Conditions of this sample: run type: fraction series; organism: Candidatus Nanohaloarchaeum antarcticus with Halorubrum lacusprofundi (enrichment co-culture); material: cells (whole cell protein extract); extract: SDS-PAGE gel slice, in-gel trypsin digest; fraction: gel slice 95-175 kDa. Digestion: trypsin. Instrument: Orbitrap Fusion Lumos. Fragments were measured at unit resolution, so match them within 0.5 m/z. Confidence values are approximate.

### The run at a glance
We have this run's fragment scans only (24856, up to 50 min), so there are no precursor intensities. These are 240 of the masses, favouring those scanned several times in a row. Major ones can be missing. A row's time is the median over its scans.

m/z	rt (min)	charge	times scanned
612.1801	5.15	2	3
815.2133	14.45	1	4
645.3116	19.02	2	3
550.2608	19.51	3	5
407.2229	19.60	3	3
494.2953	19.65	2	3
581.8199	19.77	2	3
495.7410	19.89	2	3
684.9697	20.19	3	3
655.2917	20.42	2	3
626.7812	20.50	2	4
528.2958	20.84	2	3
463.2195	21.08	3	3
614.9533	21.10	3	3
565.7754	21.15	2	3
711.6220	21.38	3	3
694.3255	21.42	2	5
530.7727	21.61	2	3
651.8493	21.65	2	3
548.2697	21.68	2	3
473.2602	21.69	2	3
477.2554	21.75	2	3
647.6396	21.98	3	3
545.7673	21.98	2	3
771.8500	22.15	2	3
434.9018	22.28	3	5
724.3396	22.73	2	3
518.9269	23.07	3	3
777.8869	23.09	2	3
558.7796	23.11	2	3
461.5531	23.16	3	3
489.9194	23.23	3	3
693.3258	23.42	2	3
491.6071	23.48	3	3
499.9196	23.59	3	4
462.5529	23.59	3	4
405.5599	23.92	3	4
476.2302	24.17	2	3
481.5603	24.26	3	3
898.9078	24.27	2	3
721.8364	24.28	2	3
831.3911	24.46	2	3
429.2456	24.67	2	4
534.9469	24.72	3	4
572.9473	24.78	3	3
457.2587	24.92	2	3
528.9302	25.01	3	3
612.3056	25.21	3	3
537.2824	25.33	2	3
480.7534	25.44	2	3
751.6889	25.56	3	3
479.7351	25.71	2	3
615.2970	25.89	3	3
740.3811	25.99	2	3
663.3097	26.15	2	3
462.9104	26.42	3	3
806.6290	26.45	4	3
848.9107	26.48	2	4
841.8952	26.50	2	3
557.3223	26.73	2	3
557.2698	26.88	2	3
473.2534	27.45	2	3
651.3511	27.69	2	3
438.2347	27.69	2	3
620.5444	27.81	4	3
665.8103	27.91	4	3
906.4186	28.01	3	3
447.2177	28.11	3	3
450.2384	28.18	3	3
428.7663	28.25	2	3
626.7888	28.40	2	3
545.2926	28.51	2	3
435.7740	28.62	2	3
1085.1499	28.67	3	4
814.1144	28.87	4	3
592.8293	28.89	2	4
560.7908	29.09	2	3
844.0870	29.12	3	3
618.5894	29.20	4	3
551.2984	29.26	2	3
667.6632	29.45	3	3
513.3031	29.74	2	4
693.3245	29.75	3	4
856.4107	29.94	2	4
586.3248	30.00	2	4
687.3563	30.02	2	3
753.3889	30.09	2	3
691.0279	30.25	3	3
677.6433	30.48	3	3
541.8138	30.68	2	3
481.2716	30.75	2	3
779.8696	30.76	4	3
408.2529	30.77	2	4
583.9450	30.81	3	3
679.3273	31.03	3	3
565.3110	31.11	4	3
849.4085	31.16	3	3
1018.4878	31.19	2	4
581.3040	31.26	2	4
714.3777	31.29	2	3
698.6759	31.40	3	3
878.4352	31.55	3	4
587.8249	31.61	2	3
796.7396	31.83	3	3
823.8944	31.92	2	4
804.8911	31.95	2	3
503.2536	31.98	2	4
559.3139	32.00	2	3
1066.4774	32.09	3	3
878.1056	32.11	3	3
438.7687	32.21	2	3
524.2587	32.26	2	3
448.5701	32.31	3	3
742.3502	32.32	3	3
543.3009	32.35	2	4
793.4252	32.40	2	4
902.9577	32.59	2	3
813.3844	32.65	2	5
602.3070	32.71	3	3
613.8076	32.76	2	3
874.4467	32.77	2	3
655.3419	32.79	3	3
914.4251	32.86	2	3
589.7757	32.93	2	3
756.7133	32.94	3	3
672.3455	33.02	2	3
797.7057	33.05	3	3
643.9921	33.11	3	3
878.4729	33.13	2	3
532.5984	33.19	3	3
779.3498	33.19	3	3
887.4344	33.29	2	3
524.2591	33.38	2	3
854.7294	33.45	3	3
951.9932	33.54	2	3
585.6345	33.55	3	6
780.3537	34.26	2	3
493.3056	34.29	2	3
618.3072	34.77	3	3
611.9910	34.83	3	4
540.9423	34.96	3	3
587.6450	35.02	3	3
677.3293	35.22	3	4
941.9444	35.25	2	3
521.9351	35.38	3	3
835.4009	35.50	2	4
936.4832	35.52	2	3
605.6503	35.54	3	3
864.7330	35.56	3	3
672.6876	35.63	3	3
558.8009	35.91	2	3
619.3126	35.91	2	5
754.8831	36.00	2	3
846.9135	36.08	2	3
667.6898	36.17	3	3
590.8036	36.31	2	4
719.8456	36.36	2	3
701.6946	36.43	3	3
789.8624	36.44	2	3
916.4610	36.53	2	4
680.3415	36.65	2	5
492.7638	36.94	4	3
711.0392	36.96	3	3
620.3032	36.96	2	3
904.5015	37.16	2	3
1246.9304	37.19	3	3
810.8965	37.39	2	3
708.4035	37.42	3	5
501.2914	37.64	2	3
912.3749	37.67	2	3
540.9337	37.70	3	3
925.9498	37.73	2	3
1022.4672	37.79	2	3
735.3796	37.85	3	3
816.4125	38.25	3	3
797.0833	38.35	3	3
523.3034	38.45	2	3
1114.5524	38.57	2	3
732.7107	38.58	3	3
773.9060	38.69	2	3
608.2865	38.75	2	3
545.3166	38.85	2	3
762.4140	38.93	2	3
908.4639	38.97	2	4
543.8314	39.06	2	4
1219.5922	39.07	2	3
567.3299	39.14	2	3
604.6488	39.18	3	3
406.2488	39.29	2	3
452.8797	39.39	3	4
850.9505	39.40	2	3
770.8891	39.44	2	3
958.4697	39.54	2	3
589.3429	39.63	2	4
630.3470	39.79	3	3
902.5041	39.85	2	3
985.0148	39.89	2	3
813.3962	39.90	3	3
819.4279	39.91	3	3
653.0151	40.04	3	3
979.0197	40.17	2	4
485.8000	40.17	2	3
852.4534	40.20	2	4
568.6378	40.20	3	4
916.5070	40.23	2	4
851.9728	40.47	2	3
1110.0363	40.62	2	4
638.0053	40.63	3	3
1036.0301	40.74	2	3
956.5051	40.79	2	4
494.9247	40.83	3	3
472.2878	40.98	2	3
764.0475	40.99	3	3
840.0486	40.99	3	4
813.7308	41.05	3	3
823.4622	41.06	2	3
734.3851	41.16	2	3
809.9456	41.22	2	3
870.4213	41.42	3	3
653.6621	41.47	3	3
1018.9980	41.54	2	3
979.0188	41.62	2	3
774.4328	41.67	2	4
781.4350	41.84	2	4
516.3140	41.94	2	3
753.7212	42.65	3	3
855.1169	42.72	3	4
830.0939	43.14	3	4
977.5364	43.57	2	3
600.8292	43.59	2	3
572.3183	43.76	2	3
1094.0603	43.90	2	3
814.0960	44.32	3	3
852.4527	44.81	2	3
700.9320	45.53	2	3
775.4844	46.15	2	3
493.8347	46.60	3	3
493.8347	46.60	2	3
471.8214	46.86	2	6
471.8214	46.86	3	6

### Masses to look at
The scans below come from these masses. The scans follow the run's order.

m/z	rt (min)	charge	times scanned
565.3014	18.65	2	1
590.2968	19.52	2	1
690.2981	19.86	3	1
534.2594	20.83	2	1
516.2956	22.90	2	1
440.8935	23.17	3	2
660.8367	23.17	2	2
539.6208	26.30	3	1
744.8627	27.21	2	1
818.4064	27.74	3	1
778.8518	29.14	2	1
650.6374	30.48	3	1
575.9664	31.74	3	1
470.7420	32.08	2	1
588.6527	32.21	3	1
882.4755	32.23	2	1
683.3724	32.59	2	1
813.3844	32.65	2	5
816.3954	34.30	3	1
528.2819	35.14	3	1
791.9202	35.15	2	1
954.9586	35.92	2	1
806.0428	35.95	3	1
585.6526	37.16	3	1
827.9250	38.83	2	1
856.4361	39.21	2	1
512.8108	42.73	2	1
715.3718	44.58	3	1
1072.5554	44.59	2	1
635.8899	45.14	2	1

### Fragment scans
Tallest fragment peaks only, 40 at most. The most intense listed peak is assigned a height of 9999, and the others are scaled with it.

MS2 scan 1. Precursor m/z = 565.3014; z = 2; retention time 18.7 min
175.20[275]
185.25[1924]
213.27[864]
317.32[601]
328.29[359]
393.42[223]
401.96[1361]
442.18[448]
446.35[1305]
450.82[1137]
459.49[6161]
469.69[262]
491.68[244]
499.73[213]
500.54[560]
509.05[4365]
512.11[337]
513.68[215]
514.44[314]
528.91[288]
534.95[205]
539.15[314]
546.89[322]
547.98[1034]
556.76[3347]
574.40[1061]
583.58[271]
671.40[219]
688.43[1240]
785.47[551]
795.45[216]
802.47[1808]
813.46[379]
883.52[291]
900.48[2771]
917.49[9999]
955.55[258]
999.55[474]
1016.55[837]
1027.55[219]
Fragment ions: y1+ +R = 175.20; y3+ +AA = 317.32; y4+ +E = 446.35; y5+ +K = 574.40; y6+ +N = 688.43; y7+ +N = 802.47; y7++ = 401.96; y8+ +D = 917.49; y8++ = 459.49; y9+ +V = 1016.55; y9++ = 509.05; b2+ +LV = 213.27; b3+ +D = 328.29; b4+ +N = 442.18; b7+ +NKE = 813.46; b9+ +AA = 955.55; y6-NH3+ = 671.40; y8-NH3+ = 900.48; y9-NH3+ = 999.55; b7-H2O+ = 795.45; a2+ = 185.25; prec-H2O++ = 556.76
Suggested sequence: LVDNNKEAAR [0.99]

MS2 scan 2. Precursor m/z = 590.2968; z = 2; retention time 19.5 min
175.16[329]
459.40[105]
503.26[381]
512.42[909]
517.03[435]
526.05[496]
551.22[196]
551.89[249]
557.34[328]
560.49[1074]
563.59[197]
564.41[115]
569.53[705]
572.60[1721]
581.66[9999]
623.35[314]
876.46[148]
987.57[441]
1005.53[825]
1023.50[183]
Fragment ions: y1+ +R = 175.16; y4+ +RYE = 623.35; y8++ = 526.05; b5+ = 557.34; b8+ +RYE = 1005.53; b8++ = 503.26; y8-H2O++ = 517.03; b8-H2O+ = 987.57; prec-H2O++ = 581.66
Suggested sequence: EGVRDRYER [0.85] / another sequence or form [0.15]

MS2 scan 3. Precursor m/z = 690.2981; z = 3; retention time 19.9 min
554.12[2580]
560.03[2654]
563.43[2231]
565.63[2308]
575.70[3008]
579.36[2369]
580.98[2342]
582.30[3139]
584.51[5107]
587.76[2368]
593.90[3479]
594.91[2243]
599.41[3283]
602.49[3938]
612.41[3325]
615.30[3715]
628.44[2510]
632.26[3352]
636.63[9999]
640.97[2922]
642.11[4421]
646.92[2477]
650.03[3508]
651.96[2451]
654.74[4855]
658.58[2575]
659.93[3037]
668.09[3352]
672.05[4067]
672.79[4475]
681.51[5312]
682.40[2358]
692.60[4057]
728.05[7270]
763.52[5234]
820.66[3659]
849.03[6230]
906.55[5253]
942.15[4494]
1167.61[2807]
Fragment ions: y11+ = 1167.61; y11++ = 584.51; y12++ +D = 642.11; y13++ +T = 692.60; y14++ +A = 728.05; y15++ +A = 763.52; y16++ +N = 820.66; y17++ +G = 849.03; y18++ +D = 906.55; y19++ +A = 942.15; y19+++ = 628.44; b7+ = 615.30
Suggested sequence: ADADGNAATDGGDSHSEHITK [0.90]

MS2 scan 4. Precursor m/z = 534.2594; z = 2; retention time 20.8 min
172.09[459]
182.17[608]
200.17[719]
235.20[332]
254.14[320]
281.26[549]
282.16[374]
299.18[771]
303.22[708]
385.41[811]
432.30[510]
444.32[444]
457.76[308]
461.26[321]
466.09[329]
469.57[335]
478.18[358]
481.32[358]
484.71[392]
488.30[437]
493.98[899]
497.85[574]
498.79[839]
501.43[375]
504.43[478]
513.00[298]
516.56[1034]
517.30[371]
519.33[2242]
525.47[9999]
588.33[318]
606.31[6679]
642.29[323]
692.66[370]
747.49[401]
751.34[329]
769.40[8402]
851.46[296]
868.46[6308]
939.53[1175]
Fragment ions: y2+ +QR = 303.22; y3+ +E = 432.30; y4+ +S = 519.33; y5+ +S = 606.31; y6+ +Y = 769.40; y6++ = 385.41; y7+ +V = 868.46; y8+ +A = 939.53; b2+ +QA = 200.17; b3+ +V = 299.18; y5-H2O+ = 588.33; y6-H2O+ = 751.34; y7-NH3+ = 851.46; b2-H2O+ = 182.17; b3-H2O+ = 281.26; b4-H2O+ = 444.32; b7-H2O+ = 747.49; a2+ = 172.09; prec-H2O++ = 525.47
Suggested sequence: QAVYSSEQR [0.99]

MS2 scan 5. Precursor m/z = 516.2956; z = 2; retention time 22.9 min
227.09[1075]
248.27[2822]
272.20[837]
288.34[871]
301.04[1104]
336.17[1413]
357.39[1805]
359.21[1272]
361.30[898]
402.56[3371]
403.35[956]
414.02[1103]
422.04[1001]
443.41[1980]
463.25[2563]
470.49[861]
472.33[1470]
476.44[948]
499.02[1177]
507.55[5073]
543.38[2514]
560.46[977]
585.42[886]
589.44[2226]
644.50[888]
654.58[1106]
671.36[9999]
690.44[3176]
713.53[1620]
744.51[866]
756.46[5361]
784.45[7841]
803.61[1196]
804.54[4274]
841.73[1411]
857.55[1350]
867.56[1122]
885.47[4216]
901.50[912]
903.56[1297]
Fragment ions: y2+ +TK = 248.27; y3+ +I = 361.30; y5+ +AQ = 560.46; b3+ +RSD = 359.21; b4+ +I = 472.33; b6+ +AQ = 671.36; b7+ +I = 784.45; b8+ +T = 885.47; b8++ = 443.41; b2-NH3+ = 227.09; b8-H2O+ = 867.56; b5+ or y5-NH3+ = 543.38; y8-H2O+ or a8+ = 857.55; prec-H2O++ = 507.55
Suggested sequence: RSDIAQITK [0.99]

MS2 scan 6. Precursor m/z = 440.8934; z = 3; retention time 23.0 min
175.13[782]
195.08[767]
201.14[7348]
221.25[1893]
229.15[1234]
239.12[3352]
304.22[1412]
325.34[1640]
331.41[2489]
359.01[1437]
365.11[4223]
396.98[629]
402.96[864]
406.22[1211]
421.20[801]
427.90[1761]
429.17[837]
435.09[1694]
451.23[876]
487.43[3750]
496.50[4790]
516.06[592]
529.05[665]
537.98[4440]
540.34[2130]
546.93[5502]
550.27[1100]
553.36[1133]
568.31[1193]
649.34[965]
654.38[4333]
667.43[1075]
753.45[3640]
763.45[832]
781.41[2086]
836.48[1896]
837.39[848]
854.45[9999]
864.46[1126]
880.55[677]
Fragment ions: y1+ +R = 175.13; y2+ +E = 304.22; y3++ +H = 221.25; y4+ +V = 540.34; y5+ +N = 654.38; y6+ +V = 753.45; y7+ +T = 854.45; y7++ = 427.90; y8++ +H = 496.50; y8+++ = 331.41; y9++ +T = 546.93; y9+++ = 365.11; y10+++ +I = 402.96; b2+ +DI = 229.15; b5+ +THT = 568.31; b6+ +V = 667.43; b7+ +N = 781.41; b8+ +V = 880.55; y7-H2O+ = 836.48; y8-H2O++ = 487.43; y9-H2O++ = 537.98; b5-H2O+ = 550.27; b6-H2O+ = 649.34; b7-H2O+ = 763.45; a2+ = 201.14; b6-H2O++ or y8-H2O+++ = 325.34; prec-H2O+++ = 435.09; y7-H2O+ 13C = 837.39
Suggested sequence: DITHTVNVHER [0.99]

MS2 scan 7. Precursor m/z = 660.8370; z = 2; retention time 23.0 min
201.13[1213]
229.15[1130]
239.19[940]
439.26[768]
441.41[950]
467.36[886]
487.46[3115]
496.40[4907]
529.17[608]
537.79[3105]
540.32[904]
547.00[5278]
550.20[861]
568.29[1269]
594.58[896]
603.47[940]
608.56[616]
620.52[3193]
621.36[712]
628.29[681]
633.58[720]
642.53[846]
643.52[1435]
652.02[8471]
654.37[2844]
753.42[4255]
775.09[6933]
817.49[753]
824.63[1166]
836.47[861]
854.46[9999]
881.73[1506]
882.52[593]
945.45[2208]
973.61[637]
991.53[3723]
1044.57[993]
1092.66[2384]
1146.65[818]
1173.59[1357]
Same neutral mass as scan 6, in a different charge state and at about the same time. Recurring here: scan 6's b2+, b5+, y4+, y5+, y6+, y7+, y8++ and y9++.
Fragment ions: y4+ = 540.32; y5+ +N = 654.37; y6+ +V = 753.42; y7+ +T = 854.46; y8+ +H = 991.53; y8++ = 496.40; y9+ +T = 1092.66; y9++ = 547.00; y10++ +I = 603.47; b2+ +DI = 229.15; b4+ +TH = 467.36; b5+ +T = 568.29; b10+ = 1146.65; y7-H2O+ = 836.47; y8-H2O+ = 973.61; y8-H2O++ = 487.46; y9-H2O++ = 537.79; y10-H2O++ = 594.58; b5-H2O+ = 550.20; a2+ = 201.13; a4+ = 439.26; prec-H2O++ = 652.02
Suggested sequence: DITHTVNVHER [0.99]

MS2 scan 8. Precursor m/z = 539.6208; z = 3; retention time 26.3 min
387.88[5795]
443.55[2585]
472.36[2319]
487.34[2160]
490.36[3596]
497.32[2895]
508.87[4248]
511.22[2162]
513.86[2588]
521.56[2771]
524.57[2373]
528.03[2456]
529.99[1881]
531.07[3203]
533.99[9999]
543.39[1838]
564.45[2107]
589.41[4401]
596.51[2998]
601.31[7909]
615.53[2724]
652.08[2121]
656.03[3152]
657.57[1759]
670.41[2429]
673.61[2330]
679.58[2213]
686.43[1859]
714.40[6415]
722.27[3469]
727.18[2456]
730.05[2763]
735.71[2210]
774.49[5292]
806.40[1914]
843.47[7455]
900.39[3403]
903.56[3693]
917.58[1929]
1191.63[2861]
Fragment ions: y4+ = 490.36; y5+ +V = 589.41; y7+ +GK = 774.49; y7++ = 387.88; y8+ +E = 903.56; y9++ +L = 508.87; b5+ = 601.31; b6+ +L = 714.40; b7+ +E = 843.47; b8+ +G = 900.39; b12++ = 679.58; y8-H2O++ = 443.55; y12-H2O++ = 657.57; b12-H2O++ = 670.41; a6+ = 686.43; b4+ or y4-H2O+ = 472.36; b10++ or y10-H2O++ = 564.45; prec-H2O+++ = 533.99
Suggested sequence: ERADELEGKVETLK [0.99]

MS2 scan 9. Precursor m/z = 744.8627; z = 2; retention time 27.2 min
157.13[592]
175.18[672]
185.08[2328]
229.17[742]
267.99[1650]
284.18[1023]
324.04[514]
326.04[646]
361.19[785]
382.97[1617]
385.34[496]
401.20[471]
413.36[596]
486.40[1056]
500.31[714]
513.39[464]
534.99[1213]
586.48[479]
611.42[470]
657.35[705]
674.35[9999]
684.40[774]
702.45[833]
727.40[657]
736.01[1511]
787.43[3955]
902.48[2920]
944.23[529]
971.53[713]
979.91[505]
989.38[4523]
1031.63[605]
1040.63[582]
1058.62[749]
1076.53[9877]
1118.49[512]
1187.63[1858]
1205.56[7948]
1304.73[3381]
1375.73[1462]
Fragment ions: y1+ +R = 175.18; y3+ +GE = 361.19; y6+ +PSE = 674.35; y7+ +L = 787.43; y8+ +D = 902.48; y9+ +S = 989.38; y10+ +S = 1076.53; y11+ +E = 1205.56; y12+ +V = 1304.73; y13+ +A = 1375.73; b2+ +IA = 185.08; b3+ +V = 284.18; b4+ +E = 413.36; b5+ +S = 500.31; b7+ +SD = 702.45; y6-NH3+ = 657.35; y9-H2O++ = 486.40; y10-H2O+ = 1058.62; y11-H2O+ = 1187.63; b7-H2O+ = 684.40; prec-H2O++ = 736.01
Suggested sequence: IAVESSDLPSEGER [0.99]

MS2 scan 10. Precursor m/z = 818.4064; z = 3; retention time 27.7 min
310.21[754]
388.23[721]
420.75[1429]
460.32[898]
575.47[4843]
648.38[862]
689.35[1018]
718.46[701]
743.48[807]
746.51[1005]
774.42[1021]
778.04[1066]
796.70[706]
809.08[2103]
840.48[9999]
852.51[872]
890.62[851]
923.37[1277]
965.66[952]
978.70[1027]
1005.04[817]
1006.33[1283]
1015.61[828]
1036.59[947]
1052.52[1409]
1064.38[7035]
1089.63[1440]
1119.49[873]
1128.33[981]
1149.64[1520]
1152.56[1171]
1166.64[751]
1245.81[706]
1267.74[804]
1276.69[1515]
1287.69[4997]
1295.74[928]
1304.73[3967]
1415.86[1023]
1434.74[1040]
Fragment ions: y4+ = 460.32; y7+ +PAD = 743.48; y8+ +P = 840.48; y8++ = 420.75; y10+ +PD = 1052.52; y11+ +P = 1149.64; y18++ = 923.37; y20++ +AI = 1015.61; y21++ +P = 1064.38; y22++ +Q = 1128.33; b13+ = 1304.73; b3-NH3+ = 310.21; b7-NH3+ = 648.38; y5+ or y11++ = 575.47
Suggested sequence: TPQPAIGDREPAAPPDPPADAVDR [0.90]

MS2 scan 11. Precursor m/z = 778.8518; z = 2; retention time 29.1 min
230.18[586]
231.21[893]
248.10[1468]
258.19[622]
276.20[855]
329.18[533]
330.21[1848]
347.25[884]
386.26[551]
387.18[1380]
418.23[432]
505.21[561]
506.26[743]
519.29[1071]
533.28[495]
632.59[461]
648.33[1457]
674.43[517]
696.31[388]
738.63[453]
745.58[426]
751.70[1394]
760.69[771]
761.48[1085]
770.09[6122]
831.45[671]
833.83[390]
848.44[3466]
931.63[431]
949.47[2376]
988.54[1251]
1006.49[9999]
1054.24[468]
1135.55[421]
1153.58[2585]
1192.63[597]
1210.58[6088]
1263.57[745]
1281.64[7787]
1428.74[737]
Fragment ions: y3+ +NER = 418.23; y4+ +T = 519.29; y5+ +E = 648.33; y7+ +AE = 848.44; y8+ +T = 949.47; y9+ +G = 1006.49; y10+ +F = 1153.58; y11+ +G = 1210.58; y12+ +A = 1281.64; y13+ +F = 1428.74; b2+ +QF = 276.20; b3+ +A = 347.25; y7-NH3+ = 831.45; y9-H2O+ = 988.54; y10-H2O+ = 1135.55; y11-H2O+ = 1192.63; y12-H2O+ = 1263.57; b2-H2O+ = 258.19; b3-H2O+ = 329.18; b3-NH3+ = 330.21; b4-H2O+ = 386.26; b4-NH3+ = 387.18; b5-H2O+ = 533.28; a2+ = 248.10; prec-H2O++ = 770.09
Suggested sequence: QFAGFGTAEETNER [0.99]

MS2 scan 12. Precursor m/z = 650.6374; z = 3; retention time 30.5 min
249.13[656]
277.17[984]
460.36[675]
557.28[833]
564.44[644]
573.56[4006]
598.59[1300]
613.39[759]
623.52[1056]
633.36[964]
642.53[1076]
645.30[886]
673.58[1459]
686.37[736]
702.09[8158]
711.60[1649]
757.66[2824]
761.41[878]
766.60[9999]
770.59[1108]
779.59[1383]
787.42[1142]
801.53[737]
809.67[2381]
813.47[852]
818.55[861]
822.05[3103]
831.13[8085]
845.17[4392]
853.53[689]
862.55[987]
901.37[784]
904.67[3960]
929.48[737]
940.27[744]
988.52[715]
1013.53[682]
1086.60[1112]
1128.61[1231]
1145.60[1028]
Fragment ions: y3+ +ERR = 460.36; y6+ +EGD = 761.41; y7+ +T = 862.55; y9+ +PW = 1145.60; y9++ = 573.56; y11++ +TV = 673.58; y12++ +G = 702.09; y13++ +E = 766.60; y14++ +E = 831.13; y15++ +F = 904.67; y16++ +A = 940.27; y4-H2O+ = 557.28; y9-NH3+ = 1128.61; y9-H2O++ = 564.44; y13-H2O++ = 757.66; y14-H2O++ = 822.05; b8-H2O+ = 787.42; b15-H2O++ = 801.53
Suggested sequence: AAFEEGTVPWTEGDERR [0.99]

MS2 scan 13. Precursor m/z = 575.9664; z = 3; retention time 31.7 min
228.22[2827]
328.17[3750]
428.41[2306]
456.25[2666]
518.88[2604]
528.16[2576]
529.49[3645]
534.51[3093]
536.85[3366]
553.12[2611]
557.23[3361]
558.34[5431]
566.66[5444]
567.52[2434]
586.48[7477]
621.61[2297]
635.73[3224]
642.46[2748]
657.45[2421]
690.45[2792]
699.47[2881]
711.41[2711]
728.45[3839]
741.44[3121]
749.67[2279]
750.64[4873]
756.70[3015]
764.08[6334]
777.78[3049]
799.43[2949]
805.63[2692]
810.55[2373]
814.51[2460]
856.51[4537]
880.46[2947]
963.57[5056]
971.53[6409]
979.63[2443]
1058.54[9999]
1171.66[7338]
Fragment ions: y5+ = 657.45; y6+ +A = 728.45; y7+ +A = 799.43; y8+ +G = 856.51; y9+ +D = 971.53; y10+ +S = 1058.54; y11+ +L = 1171.66; y11++ = 586.48; y12++ +V = 635.73; b2+ +VQ = 228.22; b4+ +DI = 456.25; y6-NH3+ = 711.41
Suggested sequence: VQDIVLSDGAAEHMLK [0.99]

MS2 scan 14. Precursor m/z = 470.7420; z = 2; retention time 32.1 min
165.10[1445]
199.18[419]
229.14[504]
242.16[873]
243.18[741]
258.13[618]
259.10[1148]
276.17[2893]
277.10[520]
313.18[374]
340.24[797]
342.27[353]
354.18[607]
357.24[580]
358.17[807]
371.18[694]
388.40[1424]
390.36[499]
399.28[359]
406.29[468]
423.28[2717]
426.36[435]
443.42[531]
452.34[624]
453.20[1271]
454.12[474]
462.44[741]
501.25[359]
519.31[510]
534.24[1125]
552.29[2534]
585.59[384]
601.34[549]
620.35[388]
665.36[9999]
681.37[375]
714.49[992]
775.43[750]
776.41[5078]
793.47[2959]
Fragment ions: y3+ +FEK = 423.28; y4+ +E = 552.29; y5+ +I = 665.36; y6+ +Q = 793.47; y3-NH3+ = 406.29; y4-H2O+ = 534.24; y6-H2O+ = 775.43; y6-H2O++ = 388.40; b2-NH3+ = 259.10; b3-H2O+ = 371.18; b4-NH3+ = 501.25; b2+ or y2+ = 276.17; b6-H2O+ or y6-NH3+ = 776.41
Suggested sequence: FQIEFEK [0.99]

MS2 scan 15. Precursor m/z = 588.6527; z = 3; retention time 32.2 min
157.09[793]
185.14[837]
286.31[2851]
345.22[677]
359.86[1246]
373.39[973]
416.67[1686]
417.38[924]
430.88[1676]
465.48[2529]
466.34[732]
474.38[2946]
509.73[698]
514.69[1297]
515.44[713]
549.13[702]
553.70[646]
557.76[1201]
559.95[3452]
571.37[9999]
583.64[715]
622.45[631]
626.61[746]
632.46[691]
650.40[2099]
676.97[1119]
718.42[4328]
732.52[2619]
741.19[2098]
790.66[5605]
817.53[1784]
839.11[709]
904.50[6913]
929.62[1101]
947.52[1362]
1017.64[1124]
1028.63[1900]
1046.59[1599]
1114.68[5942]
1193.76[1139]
Fragment ions: y3+ +AVR = 345.22; y5+ +PE = 571.37; y5++ = 286.31; y6+ +F = 718.42; y6++ = 359.86; y7+ +V = 817.53; y8+ +S = 904.50; y9+ +L = 1017.64; y9++ = 509.73; y10+ +P = 1114.68; y10++ = 557.76; y11++ +H = 626.61; y12++ +T = 676.97; y13++ +Q = 741.19; y14++ +V = 790.66; y15++ +P = 839.11; y15+++ = 559.95; b2+ +SP = 185.14; b6+ = 650.40; b8++ +PL = 430.88; b9+ +S = 947.52; b10+ +V = 1046.59; b11+ +F = 1193.76; b6-H2O+ = 632.46; b9-H2O+ = 929.62; b9-H2O++ = 465.48; b10-H2O+ = 1028.63; a6+ = 622.45; y4+ or b9++ = 474.38
Suggested sequence: SPVQTHPLSVFPEAVR [0.99]

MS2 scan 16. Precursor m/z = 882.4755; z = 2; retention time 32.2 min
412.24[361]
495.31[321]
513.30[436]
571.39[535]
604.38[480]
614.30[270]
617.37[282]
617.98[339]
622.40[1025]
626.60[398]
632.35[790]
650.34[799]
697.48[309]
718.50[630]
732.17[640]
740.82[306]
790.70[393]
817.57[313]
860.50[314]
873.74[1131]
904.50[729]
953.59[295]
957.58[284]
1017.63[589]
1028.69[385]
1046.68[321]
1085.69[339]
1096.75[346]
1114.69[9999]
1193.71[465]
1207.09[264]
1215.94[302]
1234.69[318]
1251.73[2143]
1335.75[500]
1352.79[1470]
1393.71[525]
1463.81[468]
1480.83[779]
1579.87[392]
The same neutral mass as scan 15, in a different charge state and at about the same time. The peaks in common include scan 15's y5+, y6+, y7+, y8+, y9+, y10+, y11++ and y14++.
Fragment ions: y5+ = 571.39; y6+ +F = 718.50; y7+ +V = 817.57; y8+ +S = 904.50; y9+ +L = 1017.63; y10+ +P = 1114.69; y11+ +H = 1251.73; y11++ = 626.60; y12+ +T = 1352.79; y13+ +Q = 1480.83; y14+ +V = 1579.87; y14++ = 790.70; b4+ = 412.24; b5+ +T = 513.30; b6+ +H = 650.34; b8+ +PL = 860.50; b10+ +SV = 1046.68; b11+ +F = 1193.71; y10-H2O+ = 1096.75; y11-NH3+ = 1234.69; y11-H2O++ = 617.37; y12-NH3+ = 1335.75; y13-NH3+ = 1463.81; b5-H2O+ = 495.31; b6-H2O+ = 632.35; b10-H2O+ = 1028.69; a6+ = 622.40; prec-H2O++ = 873.74
Suggested sequence: SPVQTHPLSVFPEAVR [0.99]

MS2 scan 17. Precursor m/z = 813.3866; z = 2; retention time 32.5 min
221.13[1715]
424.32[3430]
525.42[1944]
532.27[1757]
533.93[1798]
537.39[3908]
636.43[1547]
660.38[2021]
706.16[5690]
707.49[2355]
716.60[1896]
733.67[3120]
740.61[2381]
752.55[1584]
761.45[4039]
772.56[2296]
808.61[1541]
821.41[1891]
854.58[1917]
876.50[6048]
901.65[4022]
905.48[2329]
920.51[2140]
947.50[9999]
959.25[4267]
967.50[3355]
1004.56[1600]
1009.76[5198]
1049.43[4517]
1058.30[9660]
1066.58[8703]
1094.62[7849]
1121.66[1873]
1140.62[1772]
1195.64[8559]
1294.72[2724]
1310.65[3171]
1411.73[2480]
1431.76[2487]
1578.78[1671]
Fragment ions: y6+ = 660.38; y7+ +T = 761.45; y8+ +D = 876.50; y9+ +A = 947.50; y10+ +F = 1094.62; y11+ +T = 1195.64; y12+ +D = 1310.65; y13+ +T = 1411.73; b5+ = 532.27
Suggested sequence: DVTDTFADTESGVIR [0.99]

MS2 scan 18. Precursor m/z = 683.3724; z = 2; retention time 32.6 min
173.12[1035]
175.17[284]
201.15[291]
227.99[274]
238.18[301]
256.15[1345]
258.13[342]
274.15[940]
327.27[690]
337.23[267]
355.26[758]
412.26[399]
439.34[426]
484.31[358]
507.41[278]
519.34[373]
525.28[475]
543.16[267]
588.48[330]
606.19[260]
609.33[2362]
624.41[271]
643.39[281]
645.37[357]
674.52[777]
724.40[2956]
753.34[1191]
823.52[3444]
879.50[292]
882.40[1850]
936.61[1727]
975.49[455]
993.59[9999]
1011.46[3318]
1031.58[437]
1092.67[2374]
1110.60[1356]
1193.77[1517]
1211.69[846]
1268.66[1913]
Fragment ions: y1+ +R = 175.17; y3+ +YT = 439.34; y5+ +GI = 609.33; y6+ +D = 724.40; y7+ +V = 823.52; y8+ +L = 936.61; y9+ +G = 993.59; y10+ +V = 1092.67; y11+ +T = 1193.77; b2+ +TA = 173.12; b3+ +T = 274.15; y2-H2O+ = 258.13; y9-H2O+ = 975.49; y11-H2O++ = 588.48; b3-H2O+ = 256.15; b4-H2O+ = 355.26; b6-H2O+ = 525.28; b7-H2O+ = 624.41; prec-H2O++ = 674.52
Suggested sequence: TATVGLVDGIYTR [0.99]

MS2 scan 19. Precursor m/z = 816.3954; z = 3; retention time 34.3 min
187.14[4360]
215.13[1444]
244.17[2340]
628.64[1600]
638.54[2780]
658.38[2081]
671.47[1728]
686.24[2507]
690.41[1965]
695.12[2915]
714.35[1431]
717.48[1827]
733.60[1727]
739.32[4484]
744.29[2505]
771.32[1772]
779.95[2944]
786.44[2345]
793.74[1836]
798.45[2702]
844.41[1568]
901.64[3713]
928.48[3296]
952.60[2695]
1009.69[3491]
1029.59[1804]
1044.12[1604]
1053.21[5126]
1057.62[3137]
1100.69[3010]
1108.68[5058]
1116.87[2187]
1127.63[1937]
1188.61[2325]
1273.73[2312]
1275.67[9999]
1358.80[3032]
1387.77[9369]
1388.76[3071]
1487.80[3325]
Fragment ions: y6+ = 690.41; y8+ +HT = 928.48; y9+ +E = 1057.62; y10+ +M = 1188.61; y11+ +S = 1275.67; y11++ = 638.54; y12++ +I = 695.12; y13+ +V = 1487.80; y13++ = 744.29; y14++ +A = 779.95; y15++ +E = 844.41; y16++ +N = 901.64; y18++ +DT = 1009.69; y19++ +S = 1053.21; y20++ +Q = 1116.87; b2+ +TI = 215.13; y19-H2O++ = 1044.12; a2+ or y3++ = 187.14
Suggested sequence: TIQSDTNEAVISMEHTTSEVVR [0.99]

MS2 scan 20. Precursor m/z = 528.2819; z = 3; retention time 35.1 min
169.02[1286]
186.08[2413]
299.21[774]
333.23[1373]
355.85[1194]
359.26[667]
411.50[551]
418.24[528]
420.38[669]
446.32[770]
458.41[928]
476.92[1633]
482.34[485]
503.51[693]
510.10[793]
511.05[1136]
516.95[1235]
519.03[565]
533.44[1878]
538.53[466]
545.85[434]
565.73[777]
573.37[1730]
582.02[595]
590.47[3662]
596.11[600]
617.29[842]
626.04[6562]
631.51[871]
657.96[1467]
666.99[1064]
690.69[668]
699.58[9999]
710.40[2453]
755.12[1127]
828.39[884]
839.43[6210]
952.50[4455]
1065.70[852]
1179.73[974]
Fragment ions: y3+ +LAR = 359.26; y4+ +V = 458.41; y5+ +D = 573.37; y6+ +H = 710.40; y6++ = 355.85; y7+ +E = 839.43; y7++ = 420.38; y8+ +I = 952.50; y8++ = 476.92; y9+ +L = 1065.70; y9++ = 533.44; y10+ +N = 1179.73; y10++ = 590.47; y11++ +A = 626.04; y12++ +F = 699.58; b2+ +GQ = 186.08; b3+ +F = 333.23; b6+ +ANL = 631.51; b2-NH3+ = 169.02
Suggested sequence: GQFANLIEHDVLAR [0.99]

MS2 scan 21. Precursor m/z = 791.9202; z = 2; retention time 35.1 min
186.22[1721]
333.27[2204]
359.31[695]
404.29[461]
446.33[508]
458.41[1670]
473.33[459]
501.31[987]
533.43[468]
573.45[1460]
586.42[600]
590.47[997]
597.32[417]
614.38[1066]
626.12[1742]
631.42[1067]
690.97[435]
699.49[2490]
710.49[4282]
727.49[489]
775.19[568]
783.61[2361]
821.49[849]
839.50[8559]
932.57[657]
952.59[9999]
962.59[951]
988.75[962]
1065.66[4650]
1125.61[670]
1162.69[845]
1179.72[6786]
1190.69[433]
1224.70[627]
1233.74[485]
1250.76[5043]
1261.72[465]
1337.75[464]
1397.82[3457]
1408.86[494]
Same neutral mass as scan 20, at another charge and at about the same time. Recurring here: scan 20's y7+, y8+, y9+, y9++, y10+, y10++, y11++ and y12++.
Fragment ions: y3+ +LAR = 359.31; y4+ +V = 458.41; y5+ +D = 573.45; y6+ +H = 710.49; y7+ +E = 839.50; y8+ +I = 952.59; y9+ +L = 1065.66; y9++ = 533.43; y10+ +N = 1179.72; y10++ = 590.47; y11+ +A = 1250.76; y11++ = 626.12; y12+ +F = 1397.82; y12++ = 699.49; b2+ +GQ = 186.22; b3+ +F = 333.27; b4+ +A = 404.29; b6+ +NL = 631.42; b10+ = 1125.61; b11+ +V = 1224.70; b12+ +L = 1337.75; b13+ +A = 1408.86; y7-H2O+ = 821.49; y10-NH3+ = 1162.69; y11-NH3+ = 1233.74; b5-NH3+ = 501.31; b6-NH3+ = 614.38; b7-NH3+ = 727.49
Suggested sequence: GQFANLIEHDVLAR [0.99]

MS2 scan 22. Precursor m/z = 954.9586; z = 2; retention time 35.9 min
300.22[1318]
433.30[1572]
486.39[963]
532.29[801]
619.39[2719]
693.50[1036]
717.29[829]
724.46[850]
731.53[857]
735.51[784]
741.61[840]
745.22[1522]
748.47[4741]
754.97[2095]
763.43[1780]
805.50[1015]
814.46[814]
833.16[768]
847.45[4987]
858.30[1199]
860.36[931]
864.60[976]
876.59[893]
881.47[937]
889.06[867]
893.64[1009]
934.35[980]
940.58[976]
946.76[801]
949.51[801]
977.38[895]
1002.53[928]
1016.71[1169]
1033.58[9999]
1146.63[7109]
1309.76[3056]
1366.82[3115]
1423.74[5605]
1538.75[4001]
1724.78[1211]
Fragment ions: y4+ = 433.30; y5+ +V = 532.29; y6+ +S = 619.39; y7+ +E = 748.47; y8+ +V = 847.45; y9+ +W = 1033.58; y10+ +L = 1146.63; y11+ +Y = 1309.76; y12+ +G = 1366.82; y13+ +G = 1423.74; y14+ +D = 1538.75; y15++ +A = 805.50; y16+ +D = 1724.78; b3+ +LAD = 300.22; b5+ +AD = 486.39; b8+ +GGY = 763.43; b9+ +L = 876.59; a8+ = 735.51
Suggested sequence: LADADGGYLWVESVGSNR [0.99]

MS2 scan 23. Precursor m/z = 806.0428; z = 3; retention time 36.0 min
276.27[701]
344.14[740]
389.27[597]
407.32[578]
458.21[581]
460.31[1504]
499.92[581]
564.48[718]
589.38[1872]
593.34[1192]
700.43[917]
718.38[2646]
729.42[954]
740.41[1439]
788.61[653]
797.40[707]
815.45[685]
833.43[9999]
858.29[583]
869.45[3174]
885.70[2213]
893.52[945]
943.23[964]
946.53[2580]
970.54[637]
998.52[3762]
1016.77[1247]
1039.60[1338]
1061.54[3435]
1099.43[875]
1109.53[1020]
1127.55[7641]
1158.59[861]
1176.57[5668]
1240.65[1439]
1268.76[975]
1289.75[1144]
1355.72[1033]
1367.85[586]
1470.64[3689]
Fragment ions: y2+ +TR = 276.27; y4+ +AI = 460.31; y5+ +E = 589.38; y6+ +E = 718.38; y7+ +D = 833.43; y8+ +I = 946.53; y9+ +D = 1061.54; y10+ +D = 1176.57; y11+ +L = 1289.75; b4+ = 407.32; b6+ +GE = 593.34; b7+ +F = 740.41; b8+ +E = 869.45; b9+ +E = 998.52; b9++ = 499.92; b10+ +E = 1127.55; b10++ = 564.48; b11+ +L = 1240.65; b12+ +D = 1355.72; b13+ +D = 1470.64; y6-H2O+ = 700.43; y7-H2O+ = 815.45; y10-H2O+ = 1158.59; b10-H2O+ = 1109.53
Suggested sequence: GLVHGEFEEELDDIDEEAITR [0.99]

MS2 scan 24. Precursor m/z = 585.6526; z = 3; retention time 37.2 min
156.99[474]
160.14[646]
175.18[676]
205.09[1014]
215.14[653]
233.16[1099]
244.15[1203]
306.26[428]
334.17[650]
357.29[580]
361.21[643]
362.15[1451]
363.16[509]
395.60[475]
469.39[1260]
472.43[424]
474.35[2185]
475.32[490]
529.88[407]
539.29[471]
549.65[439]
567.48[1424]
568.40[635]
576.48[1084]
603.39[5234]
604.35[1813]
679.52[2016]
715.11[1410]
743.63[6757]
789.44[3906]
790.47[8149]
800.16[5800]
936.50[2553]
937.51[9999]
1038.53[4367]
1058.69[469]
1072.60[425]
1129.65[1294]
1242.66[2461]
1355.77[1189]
Fragment ions: y2+ +PK = 244.15; y3+ +L = 357.29; y4+ +D = 472.43; y9+ = 1058.69; y9++ = 529.88; y11++ +WI = 679.52; y12++ +A = 715.11; y13++ +G = 743.63; y14++ +L = 800.16; b2+ +GV = 156.99
Suggested sequence: GVLGAWILDRSDDLPK [0.98]

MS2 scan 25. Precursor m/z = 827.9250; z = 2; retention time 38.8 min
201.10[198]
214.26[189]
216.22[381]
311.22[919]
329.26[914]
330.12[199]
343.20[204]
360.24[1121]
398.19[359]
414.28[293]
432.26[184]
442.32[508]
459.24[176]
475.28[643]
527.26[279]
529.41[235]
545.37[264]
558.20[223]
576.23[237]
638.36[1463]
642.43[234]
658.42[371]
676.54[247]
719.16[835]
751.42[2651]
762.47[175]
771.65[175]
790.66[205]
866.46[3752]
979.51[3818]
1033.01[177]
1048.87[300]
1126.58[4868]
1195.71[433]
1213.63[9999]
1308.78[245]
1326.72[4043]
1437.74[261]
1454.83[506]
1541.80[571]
Fragment ions: y3+ +QGR = 360.24; y4+ +D = 475.28; y5+ +Y = 638.36; y6+ +L = 751.42; y7+ +D = 866.46; y8+ +L = 979.51; y9+ +F = 1126.58; y10+ +S = 1213.63; y11+ +L = 1326.72; y12+ +Q = 1454.83; y13+ +S = 1541.80; b2+ +IS = 201.10; b3+ +Q = 329.26; b4+ +L = 442.32; b5+ +S = 529.41; b6+ +F = 676.54; y2-H2O+ = 214.26; y3-NH3+ = 343.20; y10-H2O+ = 1195.71; y11-H2O+ = 1308.78; y12-NH3+ = 1437.74; y12-H2O++ = 719.16; b3-H2O+ = 311.22; b6-H2O+ = 658.42; a4+ = 414.28
Suggested sequence: ISQLSFLDLYDQGR [0.99]

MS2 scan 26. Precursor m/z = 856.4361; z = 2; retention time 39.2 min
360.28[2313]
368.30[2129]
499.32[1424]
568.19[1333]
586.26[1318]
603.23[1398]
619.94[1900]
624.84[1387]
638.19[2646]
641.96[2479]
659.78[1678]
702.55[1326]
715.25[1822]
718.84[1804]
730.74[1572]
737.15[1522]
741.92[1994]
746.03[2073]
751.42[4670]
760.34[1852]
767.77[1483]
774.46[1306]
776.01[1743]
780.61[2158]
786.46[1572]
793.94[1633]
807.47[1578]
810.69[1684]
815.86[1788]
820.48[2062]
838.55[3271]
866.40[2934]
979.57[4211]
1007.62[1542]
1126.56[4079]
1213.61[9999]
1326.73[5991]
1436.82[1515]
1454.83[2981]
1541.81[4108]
Compared with scan 25, the neutral mass is about 57.02 Da heavier. Recurring here: scan 25's y6+, y7+, y8+, y9+, y10+, y11+, y12+ and y13+. Shifted by that mass: that scan's b4+ to 499.32, b5+ to 586.26.
Fragment ions: y3+ +QGR = 360.28; y5+ +YD = 638.19; y6+ +L = 751.42; y7+ +D = 866.40; y8+ +L = 979.57; y9+ +F = 1126.56; y10+ +S = 1213.61; y11+ +L = 1326.73; y12+ +Q = 1454.83; y13+ +S = 1541.81; b4+ = 499.32; b5+ +S = 586.26; y12-H2O+ = 1436.82; b3-H2O+ = 368.30
Suggested sequence: (cam)-ISQLSFLDLYDQGR [0.75] / another sequence or form [0.25]

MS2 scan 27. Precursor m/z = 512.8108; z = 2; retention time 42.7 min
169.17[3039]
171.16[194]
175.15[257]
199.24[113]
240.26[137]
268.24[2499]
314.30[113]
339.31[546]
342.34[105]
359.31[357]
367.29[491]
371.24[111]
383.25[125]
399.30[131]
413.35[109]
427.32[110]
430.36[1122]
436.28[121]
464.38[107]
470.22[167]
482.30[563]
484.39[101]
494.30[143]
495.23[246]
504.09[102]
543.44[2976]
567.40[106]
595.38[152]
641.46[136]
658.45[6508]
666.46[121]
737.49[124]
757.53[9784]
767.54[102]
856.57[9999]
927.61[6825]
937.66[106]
Fragment ions: y1+ +R = 175.15; y3+ +AL = 359.31; y4+ +A = 430.36; y5+ +L = 543.44; y6+ +D = 658.45; y7+ +V = 757.53; y8+ +V = 856.57; y9+ +A = 927.61; b2+ +PA = 169.17; b3+ +V = 268.24; b4+ +V = 367.29; b5+ +D = 482.30; b6+ +L = 595.38; b7+ +A = 666.46; b8+ +A = 737.49; a4+ = 339.31
Suggested sequence: PAVVDLAALR [0.99]

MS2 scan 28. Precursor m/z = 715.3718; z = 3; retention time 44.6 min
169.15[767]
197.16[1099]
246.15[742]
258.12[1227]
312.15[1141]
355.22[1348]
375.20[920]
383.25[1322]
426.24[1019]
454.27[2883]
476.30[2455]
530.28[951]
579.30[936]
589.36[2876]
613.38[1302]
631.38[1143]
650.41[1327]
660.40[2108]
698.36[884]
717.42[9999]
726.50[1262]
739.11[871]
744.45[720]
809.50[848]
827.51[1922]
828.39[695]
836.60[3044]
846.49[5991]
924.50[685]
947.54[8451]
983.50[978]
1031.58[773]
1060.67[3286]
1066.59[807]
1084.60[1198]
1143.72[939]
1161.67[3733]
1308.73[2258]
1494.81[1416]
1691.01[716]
Fragment ions: y2+ +AR = 246.15; y3+ +E = 375.20; y4+ +T = 476.30; y5+ +L = 589.36; y6+ +A = 660.40; y7+ +G = 717.42; y8+ +E = 846.49; y9+ +T = 947.54; y10+ +L = 1060.67; y11+ +T = 1161.67; y12+ +F = 1308.73; y13+ +W = 1494.81; y15+ +PV = 1691.01; b3+ +AAD = 258.12; b4+ +P = 355.22; b5+ +V = 454.27; b7+ +PV = 650.41; b8+ +W = 836.60; b9+ +F = 983.50; b10+ +T = 1084.60; y13-H2O++ = 739.11; b10-H2O+ = 1066.59; a5+ = 426.24
Suggested sequence: AADPVPVWFTLTEGALTEAR [0.99]

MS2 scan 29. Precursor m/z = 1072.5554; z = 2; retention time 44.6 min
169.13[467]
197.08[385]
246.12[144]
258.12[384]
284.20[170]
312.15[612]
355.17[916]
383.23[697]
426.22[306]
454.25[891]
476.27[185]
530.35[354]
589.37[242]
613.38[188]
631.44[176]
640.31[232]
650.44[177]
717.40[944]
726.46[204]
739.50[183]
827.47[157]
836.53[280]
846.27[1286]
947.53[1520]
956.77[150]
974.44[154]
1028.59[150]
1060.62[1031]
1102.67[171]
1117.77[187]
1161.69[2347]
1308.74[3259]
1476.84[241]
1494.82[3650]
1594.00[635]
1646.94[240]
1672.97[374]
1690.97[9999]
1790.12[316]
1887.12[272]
Same neutral mass as scan 28, in a different charge state and at about the same time. Shared peaks include that scan's y5+, y7+, y9+, y10+, y11+, y12+, y13+ and y15+.
Fragment ions: y2+ +AR = 246.12; y4+ +TE = 476.27; y5+ +L = 589.37; y7+ +GA = 717.40; y9+ +TE = 947.53; y10+ +L = 1060.62; y11+ +T = 1161.69; y12+ +F = 1308.74; y13+ +W = 1494.82; y14+ +V = 1594.00; y15+ +P = 1690.97; y15++ = 846.27; y16+ +V = 1790.12; y17+ +P = 1887.12; b3+ +AAD = 258.12; b4+ +P = 355.17; b5+ +V = 454.25; b7+ +PV = 650.44; b8+ +W = 836.53; y13-H2O+ = 1476.84; y15-H2O+ = 1672.97; a5+ = 426.22
Suggested sequence: AADPVPVWFTLTEGALTEAR [0.99]

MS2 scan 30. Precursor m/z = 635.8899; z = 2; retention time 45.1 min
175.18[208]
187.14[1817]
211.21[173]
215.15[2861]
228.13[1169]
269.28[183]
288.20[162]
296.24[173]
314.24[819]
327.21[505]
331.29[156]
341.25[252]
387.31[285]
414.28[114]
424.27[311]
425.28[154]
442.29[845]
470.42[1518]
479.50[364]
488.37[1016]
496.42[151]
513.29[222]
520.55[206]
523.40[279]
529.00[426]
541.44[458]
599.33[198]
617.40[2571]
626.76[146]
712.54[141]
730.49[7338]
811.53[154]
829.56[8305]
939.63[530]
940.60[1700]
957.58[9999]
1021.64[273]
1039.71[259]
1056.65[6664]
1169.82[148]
Fragment ions: y1+ +R = 175.18; y2+ +L = 288.20; y3+ +V = 387.31; y4+ +T = 488.37; y5+ +E = 617.40; y6+ +L = 730.49; y7+ +V = 829.56; y8+ +Q = 957.58; y8++ = 479.50; y9+ +V = 1056.65; y9++ = 529.00; b2+ +TL = 215.15; b3+ +V = 314.24; b4+ +Q = 442.29; b5+ +V = 541.44; y7-H2O+ = 811.53; y8-H2O+ = 939.63; y8-NH3+ = 940.60; y9-NH3+ = 1039.71; b3-H2O+ = 296.24; b4-H2O+ = 424.27; b5-H2O+ = 523.40; a2+ = 187.14; a5+ = 513.29; y4-H2O+ or y8-H2O++ = 470.42
Suggested sequence: TLVQVLETVLR [0.99]

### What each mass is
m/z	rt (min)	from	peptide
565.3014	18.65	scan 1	LVDNNKEAAR
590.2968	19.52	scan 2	EGVRDRYER
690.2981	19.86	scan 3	ADADGNAATDGGDSHSEHITK
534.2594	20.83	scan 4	QAVYSSEQR
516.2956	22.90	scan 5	RSDIAQITK
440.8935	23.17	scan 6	DITHTVNVHER
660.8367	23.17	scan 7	DITHTVNVHER
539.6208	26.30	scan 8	ERADELEGKVETLK
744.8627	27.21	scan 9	IAVESSDLPSEGER
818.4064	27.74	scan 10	TPQPAIGDREPAAPPDPPADAVDR
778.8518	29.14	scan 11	QFAGFGTAEETNER
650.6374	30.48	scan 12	AAFEEGTVPWTEGDERR
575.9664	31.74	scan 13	VQDIVLSDGAAEHMLK
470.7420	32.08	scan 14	FQIEFEK
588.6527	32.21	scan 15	SPVQTHPLSVFPEAVR
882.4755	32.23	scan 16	SPVQTHPLSVFPEAVR
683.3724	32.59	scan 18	TATVGLVDGIYTR
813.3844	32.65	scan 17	DVTDTFADTESGVIR
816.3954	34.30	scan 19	TIQSDTNEAVISMEHTTSEVVR
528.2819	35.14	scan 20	GQFANLIEHDVLAR
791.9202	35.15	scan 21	GQFANLIEHDVLAR
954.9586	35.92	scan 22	LADADGGYLWVESVGSNR
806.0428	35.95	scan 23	GLVHGEFEEELDDIDEEAITR
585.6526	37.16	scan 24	GVLGAWILDRSDDLPK
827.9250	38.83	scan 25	ISQLSFLDLYDQGR
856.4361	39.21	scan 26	(cam)-ISQLSFLDLYDQGR (uncertain)
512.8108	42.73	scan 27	PAVVDLAALR
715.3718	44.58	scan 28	AADPVPVWFTLTEGALTEAR
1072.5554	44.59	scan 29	AADPVPVWFTLTEGALTEAR
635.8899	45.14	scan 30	TLVQVLETVLR